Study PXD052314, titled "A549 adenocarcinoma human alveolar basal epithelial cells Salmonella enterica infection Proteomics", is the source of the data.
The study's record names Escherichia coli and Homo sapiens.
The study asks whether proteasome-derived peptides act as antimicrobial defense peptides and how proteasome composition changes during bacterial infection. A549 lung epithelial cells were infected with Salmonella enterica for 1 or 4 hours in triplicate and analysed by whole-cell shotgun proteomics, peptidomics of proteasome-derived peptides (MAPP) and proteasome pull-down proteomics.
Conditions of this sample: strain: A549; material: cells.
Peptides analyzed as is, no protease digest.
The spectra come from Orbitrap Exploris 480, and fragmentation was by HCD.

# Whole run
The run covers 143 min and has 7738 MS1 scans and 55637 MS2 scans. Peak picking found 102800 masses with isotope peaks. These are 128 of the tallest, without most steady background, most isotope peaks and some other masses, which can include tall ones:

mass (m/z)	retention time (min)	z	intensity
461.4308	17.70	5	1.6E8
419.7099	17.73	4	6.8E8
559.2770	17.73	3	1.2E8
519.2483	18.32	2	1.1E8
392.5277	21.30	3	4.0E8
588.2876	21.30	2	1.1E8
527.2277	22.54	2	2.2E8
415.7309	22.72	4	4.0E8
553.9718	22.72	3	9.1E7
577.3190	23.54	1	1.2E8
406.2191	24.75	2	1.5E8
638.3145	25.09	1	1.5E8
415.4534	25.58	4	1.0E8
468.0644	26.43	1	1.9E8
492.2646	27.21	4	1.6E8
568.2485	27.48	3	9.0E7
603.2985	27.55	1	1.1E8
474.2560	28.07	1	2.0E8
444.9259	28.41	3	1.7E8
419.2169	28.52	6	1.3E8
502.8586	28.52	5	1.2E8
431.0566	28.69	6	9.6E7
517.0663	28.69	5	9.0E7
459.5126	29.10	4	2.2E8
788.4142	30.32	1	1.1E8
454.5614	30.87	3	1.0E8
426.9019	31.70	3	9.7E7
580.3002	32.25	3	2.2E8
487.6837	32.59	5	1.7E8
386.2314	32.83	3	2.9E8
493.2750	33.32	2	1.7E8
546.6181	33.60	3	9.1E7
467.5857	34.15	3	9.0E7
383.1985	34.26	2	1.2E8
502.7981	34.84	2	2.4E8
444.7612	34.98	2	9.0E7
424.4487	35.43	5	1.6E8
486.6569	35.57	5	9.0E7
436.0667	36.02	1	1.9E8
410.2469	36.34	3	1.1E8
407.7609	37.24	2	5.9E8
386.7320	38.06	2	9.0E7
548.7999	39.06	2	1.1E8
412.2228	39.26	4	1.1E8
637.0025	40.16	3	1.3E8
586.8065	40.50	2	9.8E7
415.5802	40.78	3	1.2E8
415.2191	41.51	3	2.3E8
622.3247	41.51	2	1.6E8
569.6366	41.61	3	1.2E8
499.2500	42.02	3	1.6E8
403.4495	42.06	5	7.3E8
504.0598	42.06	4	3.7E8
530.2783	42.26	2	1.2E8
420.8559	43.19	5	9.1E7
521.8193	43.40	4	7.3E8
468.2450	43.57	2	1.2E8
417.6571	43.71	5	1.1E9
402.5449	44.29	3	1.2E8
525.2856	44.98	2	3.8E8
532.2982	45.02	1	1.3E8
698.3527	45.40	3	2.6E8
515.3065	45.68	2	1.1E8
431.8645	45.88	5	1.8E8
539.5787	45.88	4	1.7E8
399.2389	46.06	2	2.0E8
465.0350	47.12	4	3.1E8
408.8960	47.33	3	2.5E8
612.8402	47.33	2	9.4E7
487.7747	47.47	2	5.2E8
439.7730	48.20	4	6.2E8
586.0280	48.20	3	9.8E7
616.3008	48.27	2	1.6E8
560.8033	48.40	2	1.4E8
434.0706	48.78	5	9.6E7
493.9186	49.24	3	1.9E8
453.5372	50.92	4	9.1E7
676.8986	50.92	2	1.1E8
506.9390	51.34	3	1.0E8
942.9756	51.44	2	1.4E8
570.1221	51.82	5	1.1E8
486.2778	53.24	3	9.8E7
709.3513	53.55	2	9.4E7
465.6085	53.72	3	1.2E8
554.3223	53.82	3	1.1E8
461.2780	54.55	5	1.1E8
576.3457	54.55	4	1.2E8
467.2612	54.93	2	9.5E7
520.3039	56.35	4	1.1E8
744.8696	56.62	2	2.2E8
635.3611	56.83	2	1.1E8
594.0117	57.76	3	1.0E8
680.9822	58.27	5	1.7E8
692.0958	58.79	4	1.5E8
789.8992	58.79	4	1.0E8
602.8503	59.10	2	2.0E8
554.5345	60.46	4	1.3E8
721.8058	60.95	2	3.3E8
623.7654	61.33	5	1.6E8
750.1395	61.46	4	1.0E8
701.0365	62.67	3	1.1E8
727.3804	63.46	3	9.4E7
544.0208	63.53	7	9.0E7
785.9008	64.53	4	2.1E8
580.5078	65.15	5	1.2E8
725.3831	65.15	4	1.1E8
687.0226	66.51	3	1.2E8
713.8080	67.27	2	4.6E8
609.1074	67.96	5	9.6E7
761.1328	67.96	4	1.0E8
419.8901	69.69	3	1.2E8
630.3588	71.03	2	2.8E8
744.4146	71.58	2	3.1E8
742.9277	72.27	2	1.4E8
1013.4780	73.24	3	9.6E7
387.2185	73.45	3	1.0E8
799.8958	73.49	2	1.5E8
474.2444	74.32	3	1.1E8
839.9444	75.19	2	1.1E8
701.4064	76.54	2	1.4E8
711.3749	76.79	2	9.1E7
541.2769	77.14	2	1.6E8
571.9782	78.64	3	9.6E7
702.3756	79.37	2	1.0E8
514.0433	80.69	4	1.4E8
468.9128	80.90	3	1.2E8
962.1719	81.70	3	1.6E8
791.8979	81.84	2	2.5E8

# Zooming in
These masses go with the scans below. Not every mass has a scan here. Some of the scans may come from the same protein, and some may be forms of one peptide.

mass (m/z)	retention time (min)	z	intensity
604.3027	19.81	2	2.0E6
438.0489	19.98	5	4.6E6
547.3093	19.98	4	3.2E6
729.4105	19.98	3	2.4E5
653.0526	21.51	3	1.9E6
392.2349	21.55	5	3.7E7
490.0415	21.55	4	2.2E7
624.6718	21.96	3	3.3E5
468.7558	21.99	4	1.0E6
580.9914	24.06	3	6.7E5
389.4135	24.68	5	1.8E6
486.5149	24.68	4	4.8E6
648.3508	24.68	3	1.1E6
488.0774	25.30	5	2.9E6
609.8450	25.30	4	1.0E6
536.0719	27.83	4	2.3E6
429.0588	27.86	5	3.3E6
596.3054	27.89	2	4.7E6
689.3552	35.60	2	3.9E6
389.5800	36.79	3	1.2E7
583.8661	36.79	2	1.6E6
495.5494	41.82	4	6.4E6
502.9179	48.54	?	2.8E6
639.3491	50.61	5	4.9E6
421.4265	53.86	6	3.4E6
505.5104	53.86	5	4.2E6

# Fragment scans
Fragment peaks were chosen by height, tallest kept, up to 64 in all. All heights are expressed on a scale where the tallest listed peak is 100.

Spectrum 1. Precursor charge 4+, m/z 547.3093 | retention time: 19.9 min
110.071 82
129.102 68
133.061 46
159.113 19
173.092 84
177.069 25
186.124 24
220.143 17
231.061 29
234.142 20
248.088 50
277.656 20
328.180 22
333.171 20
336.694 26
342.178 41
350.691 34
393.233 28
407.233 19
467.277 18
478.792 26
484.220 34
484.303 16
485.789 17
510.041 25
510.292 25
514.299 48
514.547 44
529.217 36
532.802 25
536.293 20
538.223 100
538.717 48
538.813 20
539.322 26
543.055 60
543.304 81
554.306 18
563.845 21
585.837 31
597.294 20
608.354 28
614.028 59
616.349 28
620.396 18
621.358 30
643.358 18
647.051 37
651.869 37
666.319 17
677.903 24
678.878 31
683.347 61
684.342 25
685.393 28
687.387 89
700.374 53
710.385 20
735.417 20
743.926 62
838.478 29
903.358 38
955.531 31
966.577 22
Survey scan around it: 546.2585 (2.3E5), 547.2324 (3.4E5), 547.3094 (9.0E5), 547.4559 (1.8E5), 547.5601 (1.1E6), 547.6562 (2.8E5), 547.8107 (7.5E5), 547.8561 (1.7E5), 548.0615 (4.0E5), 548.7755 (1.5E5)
Call: KRAQSELAAHQKKILHVDN, confident
From: Proteasome subunit alpha type-1 (PSMA1, P25786)
Ion assignments: y12^2+ 687.387; immonium H 110.071; precursor-17^4+ 13C 543.304; y13^2+ 743.926; b6-17 683.347; precursor-17^4+ 543.055; b16^3+ 614.028; b6 700.374; y2 248.088; y1 133.061; b6-17^2+ 342.178; b17^3+ 647.051; y11^2+ 651.869; b6^2+ 350.691; y4 484.220; b9 955.531; y12-17^2+ 678.878; y2-17 231.061; y7 838.478; y10^2+ 616.349; b18^3+ 685.393; y8 966.577; y13-17^2+ 735.417; b4-17^2+ 234.142; b5-17^2+ 277.656; y6 710.385; y5 597.294; y9-18^2+ 538.813; b7^2+ 407.233; b4-17 467.277; b5-17 554.306; y11-17^2+ 643.358; b4 484.303

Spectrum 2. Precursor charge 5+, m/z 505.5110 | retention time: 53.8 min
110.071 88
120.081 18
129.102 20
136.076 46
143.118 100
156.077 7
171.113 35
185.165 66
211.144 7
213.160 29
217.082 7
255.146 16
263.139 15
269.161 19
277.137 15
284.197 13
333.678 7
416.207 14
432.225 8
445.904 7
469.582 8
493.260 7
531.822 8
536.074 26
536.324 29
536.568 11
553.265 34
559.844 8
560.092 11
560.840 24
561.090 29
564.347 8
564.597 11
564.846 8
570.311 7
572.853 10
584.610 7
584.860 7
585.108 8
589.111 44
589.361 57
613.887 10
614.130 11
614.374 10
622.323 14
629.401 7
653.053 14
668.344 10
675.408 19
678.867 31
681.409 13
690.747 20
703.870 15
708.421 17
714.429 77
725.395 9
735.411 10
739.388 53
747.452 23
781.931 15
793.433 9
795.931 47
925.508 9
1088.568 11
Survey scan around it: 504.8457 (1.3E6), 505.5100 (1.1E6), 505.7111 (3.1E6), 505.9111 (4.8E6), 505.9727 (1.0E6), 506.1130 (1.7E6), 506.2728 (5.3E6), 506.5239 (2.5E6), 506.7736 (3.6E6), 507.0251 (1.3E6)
Call: AVLVALKRAQSELAAHQKKILHV, probable
From: Proteasome subunit alpha type-1 (PSMA1, P25786)
Ion assignments: a2 143.118; immonium H 110.071; y19^3+ 714.429; b2 171.113; b11-17^2+ 560.840; y20^3+ 747.452; y18^3+ 690.747; y2 255.146; y17^3+ 653.053; b3 284.197; b13-18^2+ 681.409; y10^2+ 572.853; y11^2+ 629.401

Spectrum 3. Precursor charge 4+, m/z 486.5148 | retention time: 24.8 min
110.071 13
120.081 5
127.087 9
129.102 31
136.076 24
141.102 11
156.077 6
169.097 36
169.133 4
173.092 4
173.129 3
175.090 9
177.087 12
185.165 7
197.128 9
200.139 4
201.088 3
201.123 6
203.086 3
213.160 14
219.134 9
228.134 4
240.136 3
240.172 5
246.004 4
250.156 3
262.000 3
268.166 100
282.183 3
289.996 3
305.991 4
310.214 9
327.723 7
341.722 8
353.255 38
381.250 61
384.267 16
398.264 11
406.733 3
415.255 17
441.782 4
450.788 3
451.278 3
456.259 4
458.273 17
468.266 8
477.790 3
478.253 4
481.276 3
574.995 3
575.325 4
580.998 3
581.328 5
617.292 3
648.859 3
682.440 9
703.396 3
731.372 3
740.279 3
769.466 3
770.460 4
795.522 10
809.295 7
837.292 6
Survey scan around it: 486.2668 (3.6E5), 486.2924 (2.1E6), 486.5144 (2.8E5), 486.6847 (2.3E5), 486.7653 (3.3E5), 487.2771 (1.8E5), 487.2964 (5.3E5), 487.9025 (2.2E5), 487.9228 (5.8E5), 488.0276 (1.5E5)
Call: AMEAVKQGSATVGLKSKTH, possible
From: Proteasome subunit alpha type-1 (PSMA1, P25786), if the peptide is right
Ion assignments: immonium H 110.071; a2 175.090; y1 156.077; y17^3+ 13C 581.328; y7 770.460; y14^3+ 481.276; y13-17^2+ 648.859; b2 203.086; y17^3+ 580.998

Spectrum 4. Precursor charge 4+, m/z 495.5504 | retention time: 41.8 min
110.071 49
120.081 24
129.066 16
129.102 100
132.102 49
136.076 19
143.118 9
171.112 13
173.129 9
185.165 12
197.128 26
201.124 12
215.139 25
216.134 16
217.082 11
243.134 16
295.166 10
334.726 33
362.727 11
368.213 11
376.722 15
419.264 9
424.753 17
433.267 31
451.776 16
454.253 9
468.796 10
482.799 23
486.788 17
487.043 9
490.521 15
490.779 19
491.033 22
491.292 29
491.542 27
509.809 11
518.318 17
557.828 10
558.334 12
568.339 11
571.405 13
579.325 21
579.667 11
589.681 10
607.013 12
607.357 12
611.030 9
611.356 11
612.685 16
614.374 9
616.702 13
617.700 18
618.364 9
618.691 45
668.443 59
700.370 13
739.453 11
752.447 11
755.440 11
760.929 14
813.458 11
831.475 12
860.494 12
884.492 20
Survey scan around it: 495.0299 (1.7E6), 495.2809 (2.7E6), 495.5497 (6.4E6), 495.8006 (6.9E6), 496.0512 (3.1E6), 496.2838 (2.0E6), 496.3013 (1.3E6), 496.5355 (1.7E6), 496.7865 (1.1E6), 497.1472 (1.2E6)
Call: KSKTHAVLVALKRAQSEL, probable
From: Proteasome subunit alpha type-1 (PSMA1, P25786)
Ion assignments: immonium H 110.071; y1 132.102; b8^2+ 433.267; precursor-17^4+ 491.292; precursor-17^4+ 13C 491.542; b9^2+ 482.799; y17^3+ 617.700; b10^2+ 518.318; b8-17^2+ 424.753; y2-18 243.134; b2 216.134; b7^2+ 376.722; b17^3+ 616.702; y10^2+ 13C 558.334; y7 831.475; y7-18 813.458; b7-17^2+ 368.213; b7 752.447; b10-17^2+ 509.809; y10^2+ 557.828; y11^2+ 614.374

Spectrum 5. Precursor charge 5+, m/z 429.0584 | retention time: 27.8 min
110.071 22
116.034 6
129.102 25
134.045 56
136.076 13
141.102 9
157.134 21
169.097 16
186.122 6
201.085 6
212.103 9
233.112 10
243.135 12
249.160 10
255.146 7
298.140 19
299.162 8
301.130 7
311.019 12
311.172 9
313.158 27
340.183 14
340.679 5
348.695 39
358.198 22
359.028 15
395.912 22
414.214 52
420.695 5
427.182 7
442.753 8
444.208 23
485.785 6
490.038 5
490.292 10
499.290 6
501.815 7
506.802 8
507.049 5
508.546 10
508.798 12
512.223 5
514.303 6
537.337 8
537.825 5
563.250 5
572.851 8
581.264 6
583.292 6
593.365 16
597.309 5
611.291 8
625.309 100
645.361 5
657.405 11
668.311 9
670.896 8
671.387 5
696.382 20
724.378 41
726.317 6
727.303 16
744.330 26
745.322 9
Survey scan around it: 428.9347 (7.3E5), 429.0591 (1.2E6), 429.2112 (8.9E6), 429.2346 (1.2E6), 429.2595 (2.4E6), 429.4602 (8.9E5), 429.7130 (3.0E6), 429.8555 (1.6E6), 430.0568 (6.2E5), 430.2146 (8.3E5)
Call: ALKRAQSELAAHQKKILHV, probable
From: Proteasome subunit alpha type-1 (PSMA1, P25786)
Ion assignments: immonium H 110.071; a2 157.134; b9-18^2+ 490.292; y10^2+ 572.851; y9^2+ 537.337; b8^2+ 442.753; y2 255.146; y8^2+ 501.815; b9^2+ 499.290

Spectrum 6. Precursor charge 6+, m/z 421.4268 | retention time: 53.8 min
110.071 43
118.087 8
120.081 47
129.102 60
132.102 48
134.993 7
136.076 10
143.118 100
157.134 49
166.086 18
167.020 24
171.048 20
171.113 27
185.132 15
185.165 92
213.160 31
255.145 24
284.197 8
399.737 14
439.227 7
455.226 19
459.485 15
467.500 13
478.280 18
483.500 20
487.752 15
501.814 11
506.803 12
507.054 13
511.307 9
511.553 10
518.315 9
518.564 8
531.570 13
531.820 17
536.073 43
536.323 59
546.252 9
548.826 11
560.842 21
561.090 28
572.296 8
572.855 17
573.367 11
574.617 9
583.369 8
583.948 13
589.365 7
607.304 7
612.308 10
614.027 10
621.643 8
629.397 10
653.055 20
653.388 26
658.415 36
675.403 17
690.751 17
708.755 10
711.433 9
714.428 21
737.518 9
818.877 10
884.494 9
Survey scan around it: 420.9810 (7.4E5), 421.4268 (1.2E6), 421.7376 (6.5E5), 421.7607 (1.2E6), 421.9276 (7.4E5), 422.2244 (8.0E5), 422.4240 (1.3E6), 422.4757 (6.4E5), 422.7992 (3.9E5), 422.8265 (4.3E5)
The same neutral mass as scan 2, in a different charge state and at about the same time. Shared peaks include that scan's b2, b3, y2, y10^2+, y11^2+, y17^3+, y18^3+ and y19^3+.
Call: AVLVALKRAQSELAAHQKKILHV, confident
From: Proteasome subunit alpha type-1 (PSMA1, P25786)
Ion assignments: a2 143.118; immonium H 110.071; b2 171.113; y17^3+ 13C 653.388; y2 255.145; b11-17^2+ 560.842; y19^3+ 714.428; y17^3+ 653.055; y18^3+ 690.751; y10^2+ 572.855; y8^2+ 501.814; y11^2+ 629.397; b3 284.197; y1 118.087

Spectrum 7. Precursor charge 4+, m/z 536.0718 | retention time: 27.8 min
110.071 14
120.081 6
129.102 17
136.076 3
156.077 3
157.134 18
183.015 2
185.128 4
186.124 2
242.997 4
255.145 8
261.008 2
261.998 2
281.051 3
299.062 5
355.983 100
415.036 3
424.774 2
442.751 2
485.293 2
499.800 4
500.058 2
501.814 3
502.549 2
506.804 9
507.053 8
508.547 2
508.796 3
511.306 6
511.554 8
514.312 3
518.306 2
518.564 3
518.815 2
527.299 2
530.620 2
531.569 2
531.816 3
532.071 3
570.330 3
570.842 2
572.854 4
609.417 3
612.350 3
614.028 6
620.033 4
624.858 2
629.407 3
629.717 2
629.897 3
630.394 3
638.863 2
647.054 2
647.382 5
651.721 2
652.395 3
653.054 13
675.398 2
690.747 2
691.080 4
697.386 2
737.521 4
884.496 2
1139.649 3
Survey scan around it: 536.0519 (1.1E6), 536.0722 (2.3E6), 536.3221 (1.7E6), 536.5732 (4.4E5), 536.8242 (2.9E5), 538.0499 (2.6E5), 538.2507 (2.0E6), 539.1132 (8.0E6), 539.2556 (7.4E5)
Same neutral mass as scan 5, in a different charge state and at about the same time. Recurring here: that scan's b8^2+, y2, y8^2+ and y10^2+.
Call: ALKRAQSELAAHQKKILHV, confident
From: Proteasome subunit alpha type-1 (PSMA1, P25786)
Ion assignments: a2 157.134; immonium H 110.071; y17^3+ 653.054; y2 255.145; y18^3+ 13C 691.080; b2 185.128; y10^2+ 572.854; precursor-17^4+ 13C 532.071; precursor-17^4+ 531.816; y8^2+ 501.814; b11^2+ 570.330; b11 1139.649; y18^3+ 690.747; b12^2+ 638.863; b8 884.496; b8^2+ 442.751; b18^3+ 675.398; precursor-18^4+ 531.569; b17^3+ 629.717; y7-17^2+ 424.774

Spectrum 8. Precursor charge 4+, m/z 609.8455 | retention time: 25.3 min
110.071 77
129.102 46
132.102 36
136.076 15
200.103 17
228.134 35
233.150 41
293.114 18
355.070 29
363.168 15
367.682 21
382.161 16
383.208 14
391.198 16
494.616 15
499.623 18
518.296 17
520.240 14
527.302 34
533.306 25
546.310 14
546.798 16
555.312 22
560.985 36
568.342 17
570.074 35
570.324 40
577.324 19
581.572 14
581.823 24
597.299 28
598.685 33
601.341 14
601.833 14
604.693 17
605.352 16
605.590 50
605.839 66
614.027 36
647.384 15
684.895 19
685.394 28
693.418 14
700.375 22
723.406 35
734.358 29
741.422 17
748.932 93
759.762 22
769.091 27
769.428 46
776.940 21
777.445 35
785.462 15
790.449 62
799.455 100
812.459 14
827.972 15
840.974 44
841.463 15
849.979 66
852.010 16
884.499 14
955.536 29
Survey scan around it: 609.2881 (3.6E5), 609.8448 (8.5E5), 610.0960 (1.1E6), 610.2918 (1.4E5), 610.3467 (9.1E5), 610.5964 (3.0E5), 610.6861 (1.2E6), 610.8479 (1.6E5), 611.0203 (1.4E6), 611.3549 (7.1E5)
Compared with scan 1, the neutral mass is about 250.14 Da heavier. The peaks in common include that scan's b6, b9, b16^3+ and b18^3+. Moved by the same mass, divided by the ion's charge: scan 1's y1 to 383.208 (y3 here), y4 to 734.358 (y6 here), y10^2+ to 741.422 (y12^2+ here), y11^2+ to 776.940 (y13^2+ here), y12^2+ to 812.459 (y14^2+ here).
Call: KRAQSELAAHQKKILHVDNHI, confident
From: Proteasome subunit alpha type-1 (PSMA1, P25786)
Ion assignments: immonium H 110.071; precursor-17^4+ 13C 605.839; precursor-17^4+ 605.590; b20^3+ 13C 769.428; y1 132.102; b16^3+ 614.027; b19^3+ 723.406; y13^2+ 13C 777.445; b9 955.536; y6 734.358; y5 597.299; b18^3+ 685.394; b20^3+ 769.091; b6 700.375; y13^2+ 776.940; y6^2+ 367.682; y12^2+ 741.422; y13^3+ 518.296; b15^3+ 568.342; b15^2+ 852.010; b10^2+ 546.798; y12^3+ 494.616; b8 884.499; y14^2+ 812.459; y3 383.208

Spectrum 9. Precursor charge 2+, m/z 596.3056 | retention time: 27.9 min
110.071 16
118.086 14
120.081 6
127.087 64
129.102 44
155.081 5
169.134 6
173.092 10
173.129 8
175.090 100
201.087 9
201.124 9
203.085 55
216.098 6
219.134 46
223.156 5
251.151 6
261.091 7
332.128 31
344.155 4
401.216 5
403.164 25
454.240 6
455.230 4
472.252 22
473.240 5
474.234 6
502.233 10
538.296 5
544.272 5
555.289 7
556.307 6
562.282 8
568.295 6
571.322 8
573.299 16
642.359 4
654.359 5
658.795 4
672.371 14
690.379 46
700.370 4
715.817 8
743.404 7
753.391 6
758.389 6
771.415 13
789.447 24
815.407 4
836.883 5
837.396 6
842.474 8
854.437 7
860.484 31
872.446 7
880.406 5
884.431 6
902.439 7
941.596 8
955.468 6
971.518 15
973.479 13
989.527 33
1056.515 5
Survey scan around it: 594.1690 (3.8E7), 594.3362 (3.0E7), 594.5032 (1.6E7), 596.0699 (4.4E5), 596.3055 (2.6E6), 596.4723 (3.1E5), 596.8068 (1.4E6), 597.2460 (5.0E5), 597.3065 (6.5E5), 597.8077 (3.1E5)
Call: AMEAVKQGSATV, confident
From: Proteasome subunit alpha type-1 (PSMA1, P25786)
Ion assignments: a2 175.090; b2 203.085; y2 219.134; y7 690.379; y10 989.527; b3 332.128; y9 860.484; b4 403.164; y8 789.447; y10-18 971.518; y7-18 672.371; y1 118.086; b10 973.479; internal-AT 173.092; b5 502.233; internal-EA 201.087; y2-18 201.124; y9-18 842.474; y6 562.282; internal-ME 261.091; b9 902.439; b10-18 955.468; b7 758.389; b9-18 884.431; internal-GSA 216.098; internal-AT-18 155.081; b11-18 1056.515; y6-18 544.272; internal-KQGS 401.216; internal-QGSA 344.155; b8 815.407

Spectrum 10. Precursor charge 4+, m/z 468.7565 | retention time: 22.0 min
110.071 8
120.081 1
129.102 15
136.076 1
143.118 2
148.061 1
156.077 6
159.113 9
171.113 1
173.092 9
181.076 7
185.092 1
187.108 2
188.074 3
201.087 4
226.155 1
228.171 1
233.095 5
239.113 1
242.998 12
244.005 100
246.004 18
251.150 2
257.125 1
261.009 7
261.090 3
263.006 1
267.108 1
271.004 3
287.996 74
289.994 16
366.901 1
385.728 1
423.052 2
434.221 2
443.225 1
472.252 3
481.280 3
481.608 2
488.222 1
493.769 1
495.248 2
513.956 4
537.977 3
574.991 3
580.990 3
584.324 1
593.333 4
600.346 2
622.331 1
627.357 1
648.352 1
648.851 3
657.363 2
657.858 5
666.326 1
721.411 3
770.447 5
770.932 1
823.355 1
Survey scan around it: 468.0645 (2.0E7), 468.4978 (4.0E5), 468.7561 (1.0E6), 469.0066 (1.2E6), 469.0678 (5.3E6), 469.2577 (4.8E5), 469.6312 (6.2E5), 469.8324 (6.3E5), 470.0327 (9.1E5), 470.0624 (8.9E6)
Call: MEAVKQGSATVGLKSKTH, confident
From: Proteasome subunit alpha type-1 (PSMA1, P25786)
Ion assignments: immonium H 110.071; y1 156.077; a2 233.095; y7 770.447; y12^2+ 593.333; y17^3+ 580.990; y13-17^2+ 648.851; y14^2+ 721.411; y14^3+ 481.280; y4 472.252; y16^3+ 537.977; b2 261.090; y5 600.346; y13^2+ 657.363; y13-18^2+ 648.352; y2-18 239.113; y7^2+ 385.728; y12-18^2+ 584.324; y2 257.125

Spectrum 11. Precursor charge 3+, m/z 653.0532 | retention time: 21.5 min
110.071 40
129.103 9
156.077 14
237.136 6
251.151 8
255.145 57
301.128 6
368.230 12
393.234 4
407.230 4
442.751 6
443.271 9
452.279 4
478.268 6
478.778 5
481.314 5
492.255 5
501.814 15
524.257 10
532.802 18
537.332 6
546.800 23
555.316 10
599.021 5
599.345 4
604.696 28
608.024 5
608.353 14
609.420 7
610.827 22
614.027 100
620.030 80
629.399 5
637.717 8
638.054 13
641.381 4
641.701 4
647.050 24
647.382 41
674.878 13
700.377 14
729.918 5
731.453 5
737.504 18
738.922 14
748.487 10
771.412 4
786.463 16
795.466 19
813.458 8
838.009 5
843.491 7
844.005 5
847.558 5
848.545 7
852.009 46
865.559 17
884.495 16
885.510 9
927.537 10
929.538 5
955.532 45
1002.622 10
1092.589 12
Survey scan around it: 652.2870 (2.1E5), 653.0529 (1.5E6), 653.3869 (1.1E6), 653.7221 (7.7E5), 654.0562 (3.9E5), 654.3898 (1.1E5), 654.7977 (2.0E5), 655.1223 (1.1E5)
Against scan 5, the neutral mass is about 184.12 Da lighter. Shared peaks include that scan's y2, y8^2+ and y9^2+. Moved by the same mass, divided by the ion's charge: that scan's b9^2+ to 407.230 (b7^2+ here).
Call: KRAQSELAAHQKKILHV, confident
From: Proteasome subunit alpha type-1 (PSMA1, P25786)
Ion assignments: y2 255.145; b15^2+ 852.009; b9 955.532; precursor-17^3+ 647.382; immonium H 110.071; precursor-18^3+ 647.050; b10^2+ 546.800; b11^2+ 610.827; b14^2+ 795.466; y6 737.504; y7 865.559; b14-18^2+ 786.463; b8 884.495; y8^2+ 501.814; b13^2+ 738.922; b6 700.377; b12^2+ 674.878; y3 368.230; b10 1092.589; a9 927.537; y8 1002.622; internal-LH 251.151; b7 813.458; b15-17^2+ 843.491; b8^2+ 442.751; b9^2+ 478.268; y2-18 237.136; y9^2+ 537.332; y11^2+ 629.399; y4 481.314; b13-18^2+ 729.918; b7^2+ 407.230

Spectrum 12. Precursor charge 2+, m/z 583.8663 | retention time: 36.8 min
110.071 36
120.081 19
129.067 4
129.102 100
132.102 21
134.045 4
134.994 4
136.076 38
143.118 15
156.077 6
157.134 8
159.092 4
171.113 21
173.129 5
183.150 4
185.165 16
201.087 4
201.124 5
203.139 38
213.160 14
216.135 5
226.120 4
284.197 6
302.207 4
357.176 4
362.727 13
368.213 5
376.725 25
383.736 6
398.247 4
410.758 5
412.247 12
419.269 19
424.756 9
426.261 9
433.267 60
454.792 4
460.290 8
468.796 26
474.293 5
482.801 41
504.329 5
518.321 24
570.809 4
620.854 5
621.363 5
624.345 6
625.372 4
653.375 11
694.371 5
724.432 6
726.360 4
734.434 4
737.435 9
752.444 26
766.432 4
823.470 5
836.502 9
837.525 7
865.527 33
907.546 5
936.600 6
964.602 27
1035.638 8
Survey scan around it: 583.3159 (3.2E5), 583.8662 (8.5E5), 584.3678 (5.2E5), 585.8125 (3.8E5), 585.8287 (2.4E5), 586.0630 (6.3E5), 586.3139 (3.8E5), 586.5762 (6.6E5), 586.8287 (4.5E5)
Relative to scan 4, this peptide measures about 812.45 Da lighter. Recurring here: scan 4's b2, b7, b7^2+, b8^2+, b9^2+, b10^2+ and y1.
Call: KSKTHAVLVAL, confident
From: Proteasome subunit alpha type-1 (PSMA1, P25786)
Ion assignments: b8^2+ 433.267; b9^2+ 482.801; y2 203.139; immonium H 110.071; b8 865.527; b9 964.602; b7 752.444; b7^2+ 376.725; b10^2+ 518.321; internal-AV 171.113; y1 132.102; internal-VL-28 185.165; internal-AV-28 143.118; internal-VL 213.160; b6 653.375; b8-17^2+ 424.756; b10 1035.638; y3-18 284.197; a9 936.600; b2 216.135; b9-17^2+ 474.293; b7-17^2+ 368.213; y3 302.207; b7-18 734.434

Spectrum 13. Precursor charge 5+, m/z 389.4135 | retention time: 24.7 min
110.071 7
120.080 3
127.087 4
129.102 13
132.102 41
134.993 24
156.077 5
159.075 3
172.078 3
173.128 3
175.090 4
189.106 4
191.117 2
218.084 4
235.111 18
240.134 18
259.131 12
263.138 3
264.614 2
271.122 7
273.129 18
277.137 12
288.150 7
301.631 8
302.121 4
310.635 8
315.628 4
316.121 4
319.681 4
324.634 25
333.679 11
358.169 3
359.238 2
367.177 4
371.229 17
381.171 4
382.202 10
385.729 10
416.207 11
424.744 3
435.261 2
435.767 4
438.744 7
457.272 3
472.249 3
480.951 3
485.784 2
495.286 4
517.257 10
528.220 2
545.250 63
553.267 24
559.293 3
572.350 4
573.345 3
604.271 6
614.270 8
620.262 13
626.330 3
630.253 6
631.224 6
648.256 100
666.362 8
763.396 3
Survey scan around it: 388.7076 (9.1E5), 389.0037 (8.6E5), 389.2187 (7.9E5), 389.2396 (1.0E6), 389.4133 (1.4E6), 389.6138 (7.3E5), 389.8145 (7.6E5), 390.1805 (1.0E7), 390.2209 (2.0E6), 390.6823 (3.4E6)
Compared with scan 10, the neutral mass is about 71.03 Da heavier. Shared peaks include that scan's y1, y4 and y7^2+.
Call: AMEAVKQGSATVGLKSKTH, probable
From: Proteasome subunit alpha type-1 (PSMA1, P25786)
Ion assignments: y7^2+ 385.729; immonium H 110.071; y1 156.077; a2 175.090; y4 472.249; y8^2+ 435.261; y9^2+ 485.784

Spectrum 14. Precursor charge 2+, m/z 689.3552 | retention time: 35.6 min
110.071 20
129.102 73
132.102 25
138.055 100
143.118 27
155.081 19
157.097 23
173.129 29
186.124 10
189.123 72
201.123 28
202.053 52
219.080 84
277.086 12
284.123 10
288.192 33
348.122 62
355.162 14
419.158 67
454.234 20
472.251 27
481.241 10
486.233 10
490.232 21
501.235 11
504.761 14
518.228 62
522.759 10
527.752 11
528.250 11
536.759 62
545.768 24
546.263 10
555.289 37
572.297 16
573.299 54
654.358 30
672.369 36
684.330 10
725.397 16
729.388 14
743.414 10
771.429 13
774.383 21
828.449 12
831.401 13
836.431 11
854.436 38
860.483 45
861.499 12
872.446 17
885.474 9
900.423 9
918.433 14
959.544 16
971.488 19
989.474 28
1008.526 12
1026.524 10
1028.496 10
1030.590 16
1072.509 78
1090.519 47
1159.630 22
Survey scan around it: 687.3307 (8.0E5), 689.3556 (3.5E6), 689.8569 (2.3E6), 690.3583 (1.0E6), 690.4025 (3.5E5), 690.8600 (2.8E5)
Call: AM[+15.9949]EAVKQGSATVGL, confident
From: Proteasome subunit alpha type-1 (PSMA1, P25786)
Ion assignments: b2 219.080; b11-18 1072.509; internal-VG-28 129.102; y2 189.123; b4 419.158; b3 348.122; b5 518.228; b11-18^2+ 536.759; b11 1090.519; y9 860.483; b9-64 854.436; y3 288.192; internal-TV-28 173.129; b10 989.474; internal-TV 201.123; y1 132.102; b11^2+ 545.768; internal-VG 157.097; y12 1159.630; a5 490.232; b7 774.383; b2-64 155.081; y11 1030.590; y10 959.544; b4-64 355.162; b9 918.433; b8 831.401; internal-M[+15.9949]E 277.086; b11-64 1026.524; b3-64 284.123; b10-18^2+ 486.233; b9-18 900.423

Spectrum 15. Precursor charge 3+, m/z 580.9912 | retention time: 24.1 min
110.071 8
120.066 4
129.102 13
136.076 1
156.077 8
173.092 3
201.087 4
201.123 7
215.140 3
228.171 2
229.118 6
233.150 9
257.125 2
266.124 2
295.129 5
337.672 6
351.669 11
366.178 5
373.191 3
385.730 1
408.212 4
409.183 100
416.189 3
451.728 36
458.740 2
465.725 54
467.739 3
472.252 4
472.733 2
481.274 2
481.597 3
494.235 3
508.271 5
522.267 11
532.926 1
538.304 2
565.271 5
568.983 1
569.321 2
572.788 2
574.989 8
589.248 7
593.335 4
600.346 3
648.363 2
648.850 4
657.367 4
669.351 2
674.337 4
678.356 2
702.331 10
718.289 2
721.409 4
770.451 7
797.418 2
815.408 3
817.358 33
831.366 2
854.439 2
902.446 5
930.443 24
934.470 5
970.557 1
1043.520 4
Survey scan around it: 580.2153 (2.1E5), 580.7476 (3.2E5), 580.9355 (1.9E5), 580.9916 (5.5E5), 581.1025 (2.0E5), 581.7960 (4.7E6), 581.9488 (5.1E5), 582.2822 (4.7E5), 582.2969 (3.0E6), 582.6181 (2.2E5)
Relative to scan 10, the neutral mass is about 131.05 Da lighter. The peaks in common include that scan's y4, y5, y7, y7^2+, y12^2+, y13^2+, y14^2+ and y14^3+.
Call: EAVKQGSATVGLKSKTH, probable
From: Proteasome subunit alpha type-1 (PSMA1, P25786)
Ion assignments: y1 156.077; precursor-18^3+ 574.989; immonium H 110.071; y7 770.451; y13-17^2+ 648.850; b2 201.087; y12^2+ 593.335; y14^2+ 721.409; y13^2+ 657.367; y4 472.252; y5 600.346; a2 173.092; y2 257.125; b9-18 854.439; y13-18^2+ 648.363; b5-18 538.304; y14^3+ 481.274; y7^2+ 385.730; y9 970.557
Likely interfering peptide: VEHQAHDILT, 2+, precursor 581.80. Ions: y1 120.066; b2 229.118; y2 233.150; b3 366.178; b4 494.235; b5 565.271; b6 702.331; y7 797.418; b7 817.358; b8 930.443; y8 934.470

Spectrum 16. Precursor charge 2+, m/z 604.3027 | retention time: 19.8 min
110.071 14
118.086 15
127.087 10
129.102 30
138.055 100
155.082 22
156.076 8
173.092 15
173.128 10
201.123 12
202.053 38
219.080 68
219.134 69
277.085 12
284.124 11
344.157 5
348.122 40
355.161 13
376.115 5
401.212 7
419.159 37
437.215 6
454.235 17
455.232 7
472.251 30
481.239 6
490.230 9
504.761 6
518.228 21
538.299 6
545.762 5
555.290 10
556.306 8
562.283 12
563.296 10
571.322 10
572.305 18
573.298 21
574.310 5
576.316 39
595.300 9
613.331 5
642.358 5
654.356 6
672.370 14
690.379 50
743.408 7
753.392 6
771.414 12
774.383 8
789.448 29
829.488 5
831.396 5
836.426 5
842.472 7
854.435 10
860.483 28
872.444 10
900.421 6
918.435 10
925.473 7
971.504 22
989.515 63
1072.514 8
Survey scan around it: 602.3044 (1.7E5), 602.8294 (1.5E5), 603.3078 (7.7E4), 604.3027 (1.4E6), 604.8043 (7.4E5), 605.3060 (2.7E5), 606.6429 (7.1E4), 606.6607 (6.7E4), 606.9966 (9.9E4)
Compared with scan 9, the neutral mass is about 15.99 Da heavier. Recurring here: scan 9's y1, y2, y6, y7, y8 and y9. Moved by the same mass: that scan's b2 to 219.080, b3 to 348.122, b4 to 419.159, b5 to 518.228, b7 to 774.383.
Call: AM[+15.9949]EAVKQGSATV, confident
From: Proteasome subunit alpha type-1 (PSMA1, P25786)
Ion assignments: y2 219.134; b2 219.080; y7 690.379; b3 348.122; b4 419.159; y8 789.448; y9 860.483; b2-64 155.082; b5 518.228; precursor-64^2+ 572.305; internal-AT 173.092; y1 118.086; y7-18 672.370; b4-64 355.161; y2-18 201.123; y6 562.283; internal-M[+15.9949]E 277.085; b3-64 284.124; b9-64 854.435; b9 918.435; a5 490.230; precursor-18^2+ 595.300; b7 774.383; b11-18 1072.514; b10-64 925.473; internal-KQGS 401.212; y9-18 842.472; b9-18 900.421; internal-QGSA 344.157; b8 831.396; b11^2+ 545.762

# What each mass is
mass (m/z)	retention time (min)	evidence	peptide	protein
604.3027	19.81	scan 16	AM[+15.9949]EAVKQGSATV	PSMA1
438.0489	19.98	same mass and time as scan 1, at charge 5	KRAQSELAAHQKKILHVDN	PSMA1
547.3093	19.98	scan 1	KRAQSELAAHQKKILHVDN	PSMA1
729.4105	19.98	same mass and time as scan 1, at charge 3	KRAQSELAAHQKKILHVDN	PSMA1
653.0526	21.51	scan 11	KRAQSELAAHQKKILHV	PSMA1
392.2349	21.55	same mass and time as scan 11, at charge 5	KRAQSELAAHQKKILHV	PSMA1
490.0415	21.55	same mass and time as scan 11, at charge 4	KRAQSELAAHQKKILHV	PSMA1
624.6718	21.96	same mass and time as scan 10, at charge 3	MEAVKQGSATVGLKSKTH	PSMA1
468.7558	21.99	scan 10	MEAVKQGSATVGLKSKTH	PSMA1
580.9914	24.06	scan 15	EAVKQGSATVGLKSKTH	PSMA1
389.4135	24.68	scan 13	AMEAVKQGSATVGLKSKTH	PSMA1
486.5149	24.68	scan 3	AMEAVKQGSATVGLKSKTH (uncertain)	PSMA1, if the peptide is right
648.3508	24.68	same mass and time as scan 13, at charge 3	AMEAVKQGSATVGLKSKTH	PSMA1
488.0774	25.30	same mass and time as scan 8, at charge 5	KRAQSELAAHQKKILHVDNHI	PSMA1
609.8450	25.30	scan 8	KRAQSELAAHQKKILHVDNHI	PSMA1
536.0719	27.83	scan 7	ALKRAQSELAAHQKKILHV	PSMA1
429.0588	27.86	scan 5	ALKRAQSELAAHQKKILHV	PSMA1
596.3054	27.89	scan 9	AMEAVKQGSATV	PSMA1
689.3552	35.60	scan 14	AM[+15.9949]EAVKQGSATVGL	PSMA1
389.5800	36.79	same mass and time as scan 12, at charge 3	KSKTHAVLVAL	PSMA1
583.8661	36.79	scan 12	KSKTHAVLVAL	PSMA1
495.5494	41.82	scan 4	KSKTHAVLVALKRAQSEL	PSMA1
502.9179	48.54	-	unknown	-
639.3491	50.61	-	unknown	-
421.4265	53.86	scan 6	AVLVALKRAQSELAAHQKKILHV	PSMA1
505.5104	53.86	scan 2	AVLVALKRAQSELAAHQKKILHV	PSMA1

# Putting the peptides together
- Scans 1, 2, 4, 5, 6, 7, 8, 9, 10, 11, 12, 13, 14, 15 and 16: 12 peptides of Proteasome subunit alpha type-1 (PSMA1, P25786). These scans cover residues 25-70 of its 263 residues. Scan 3 may belong here too.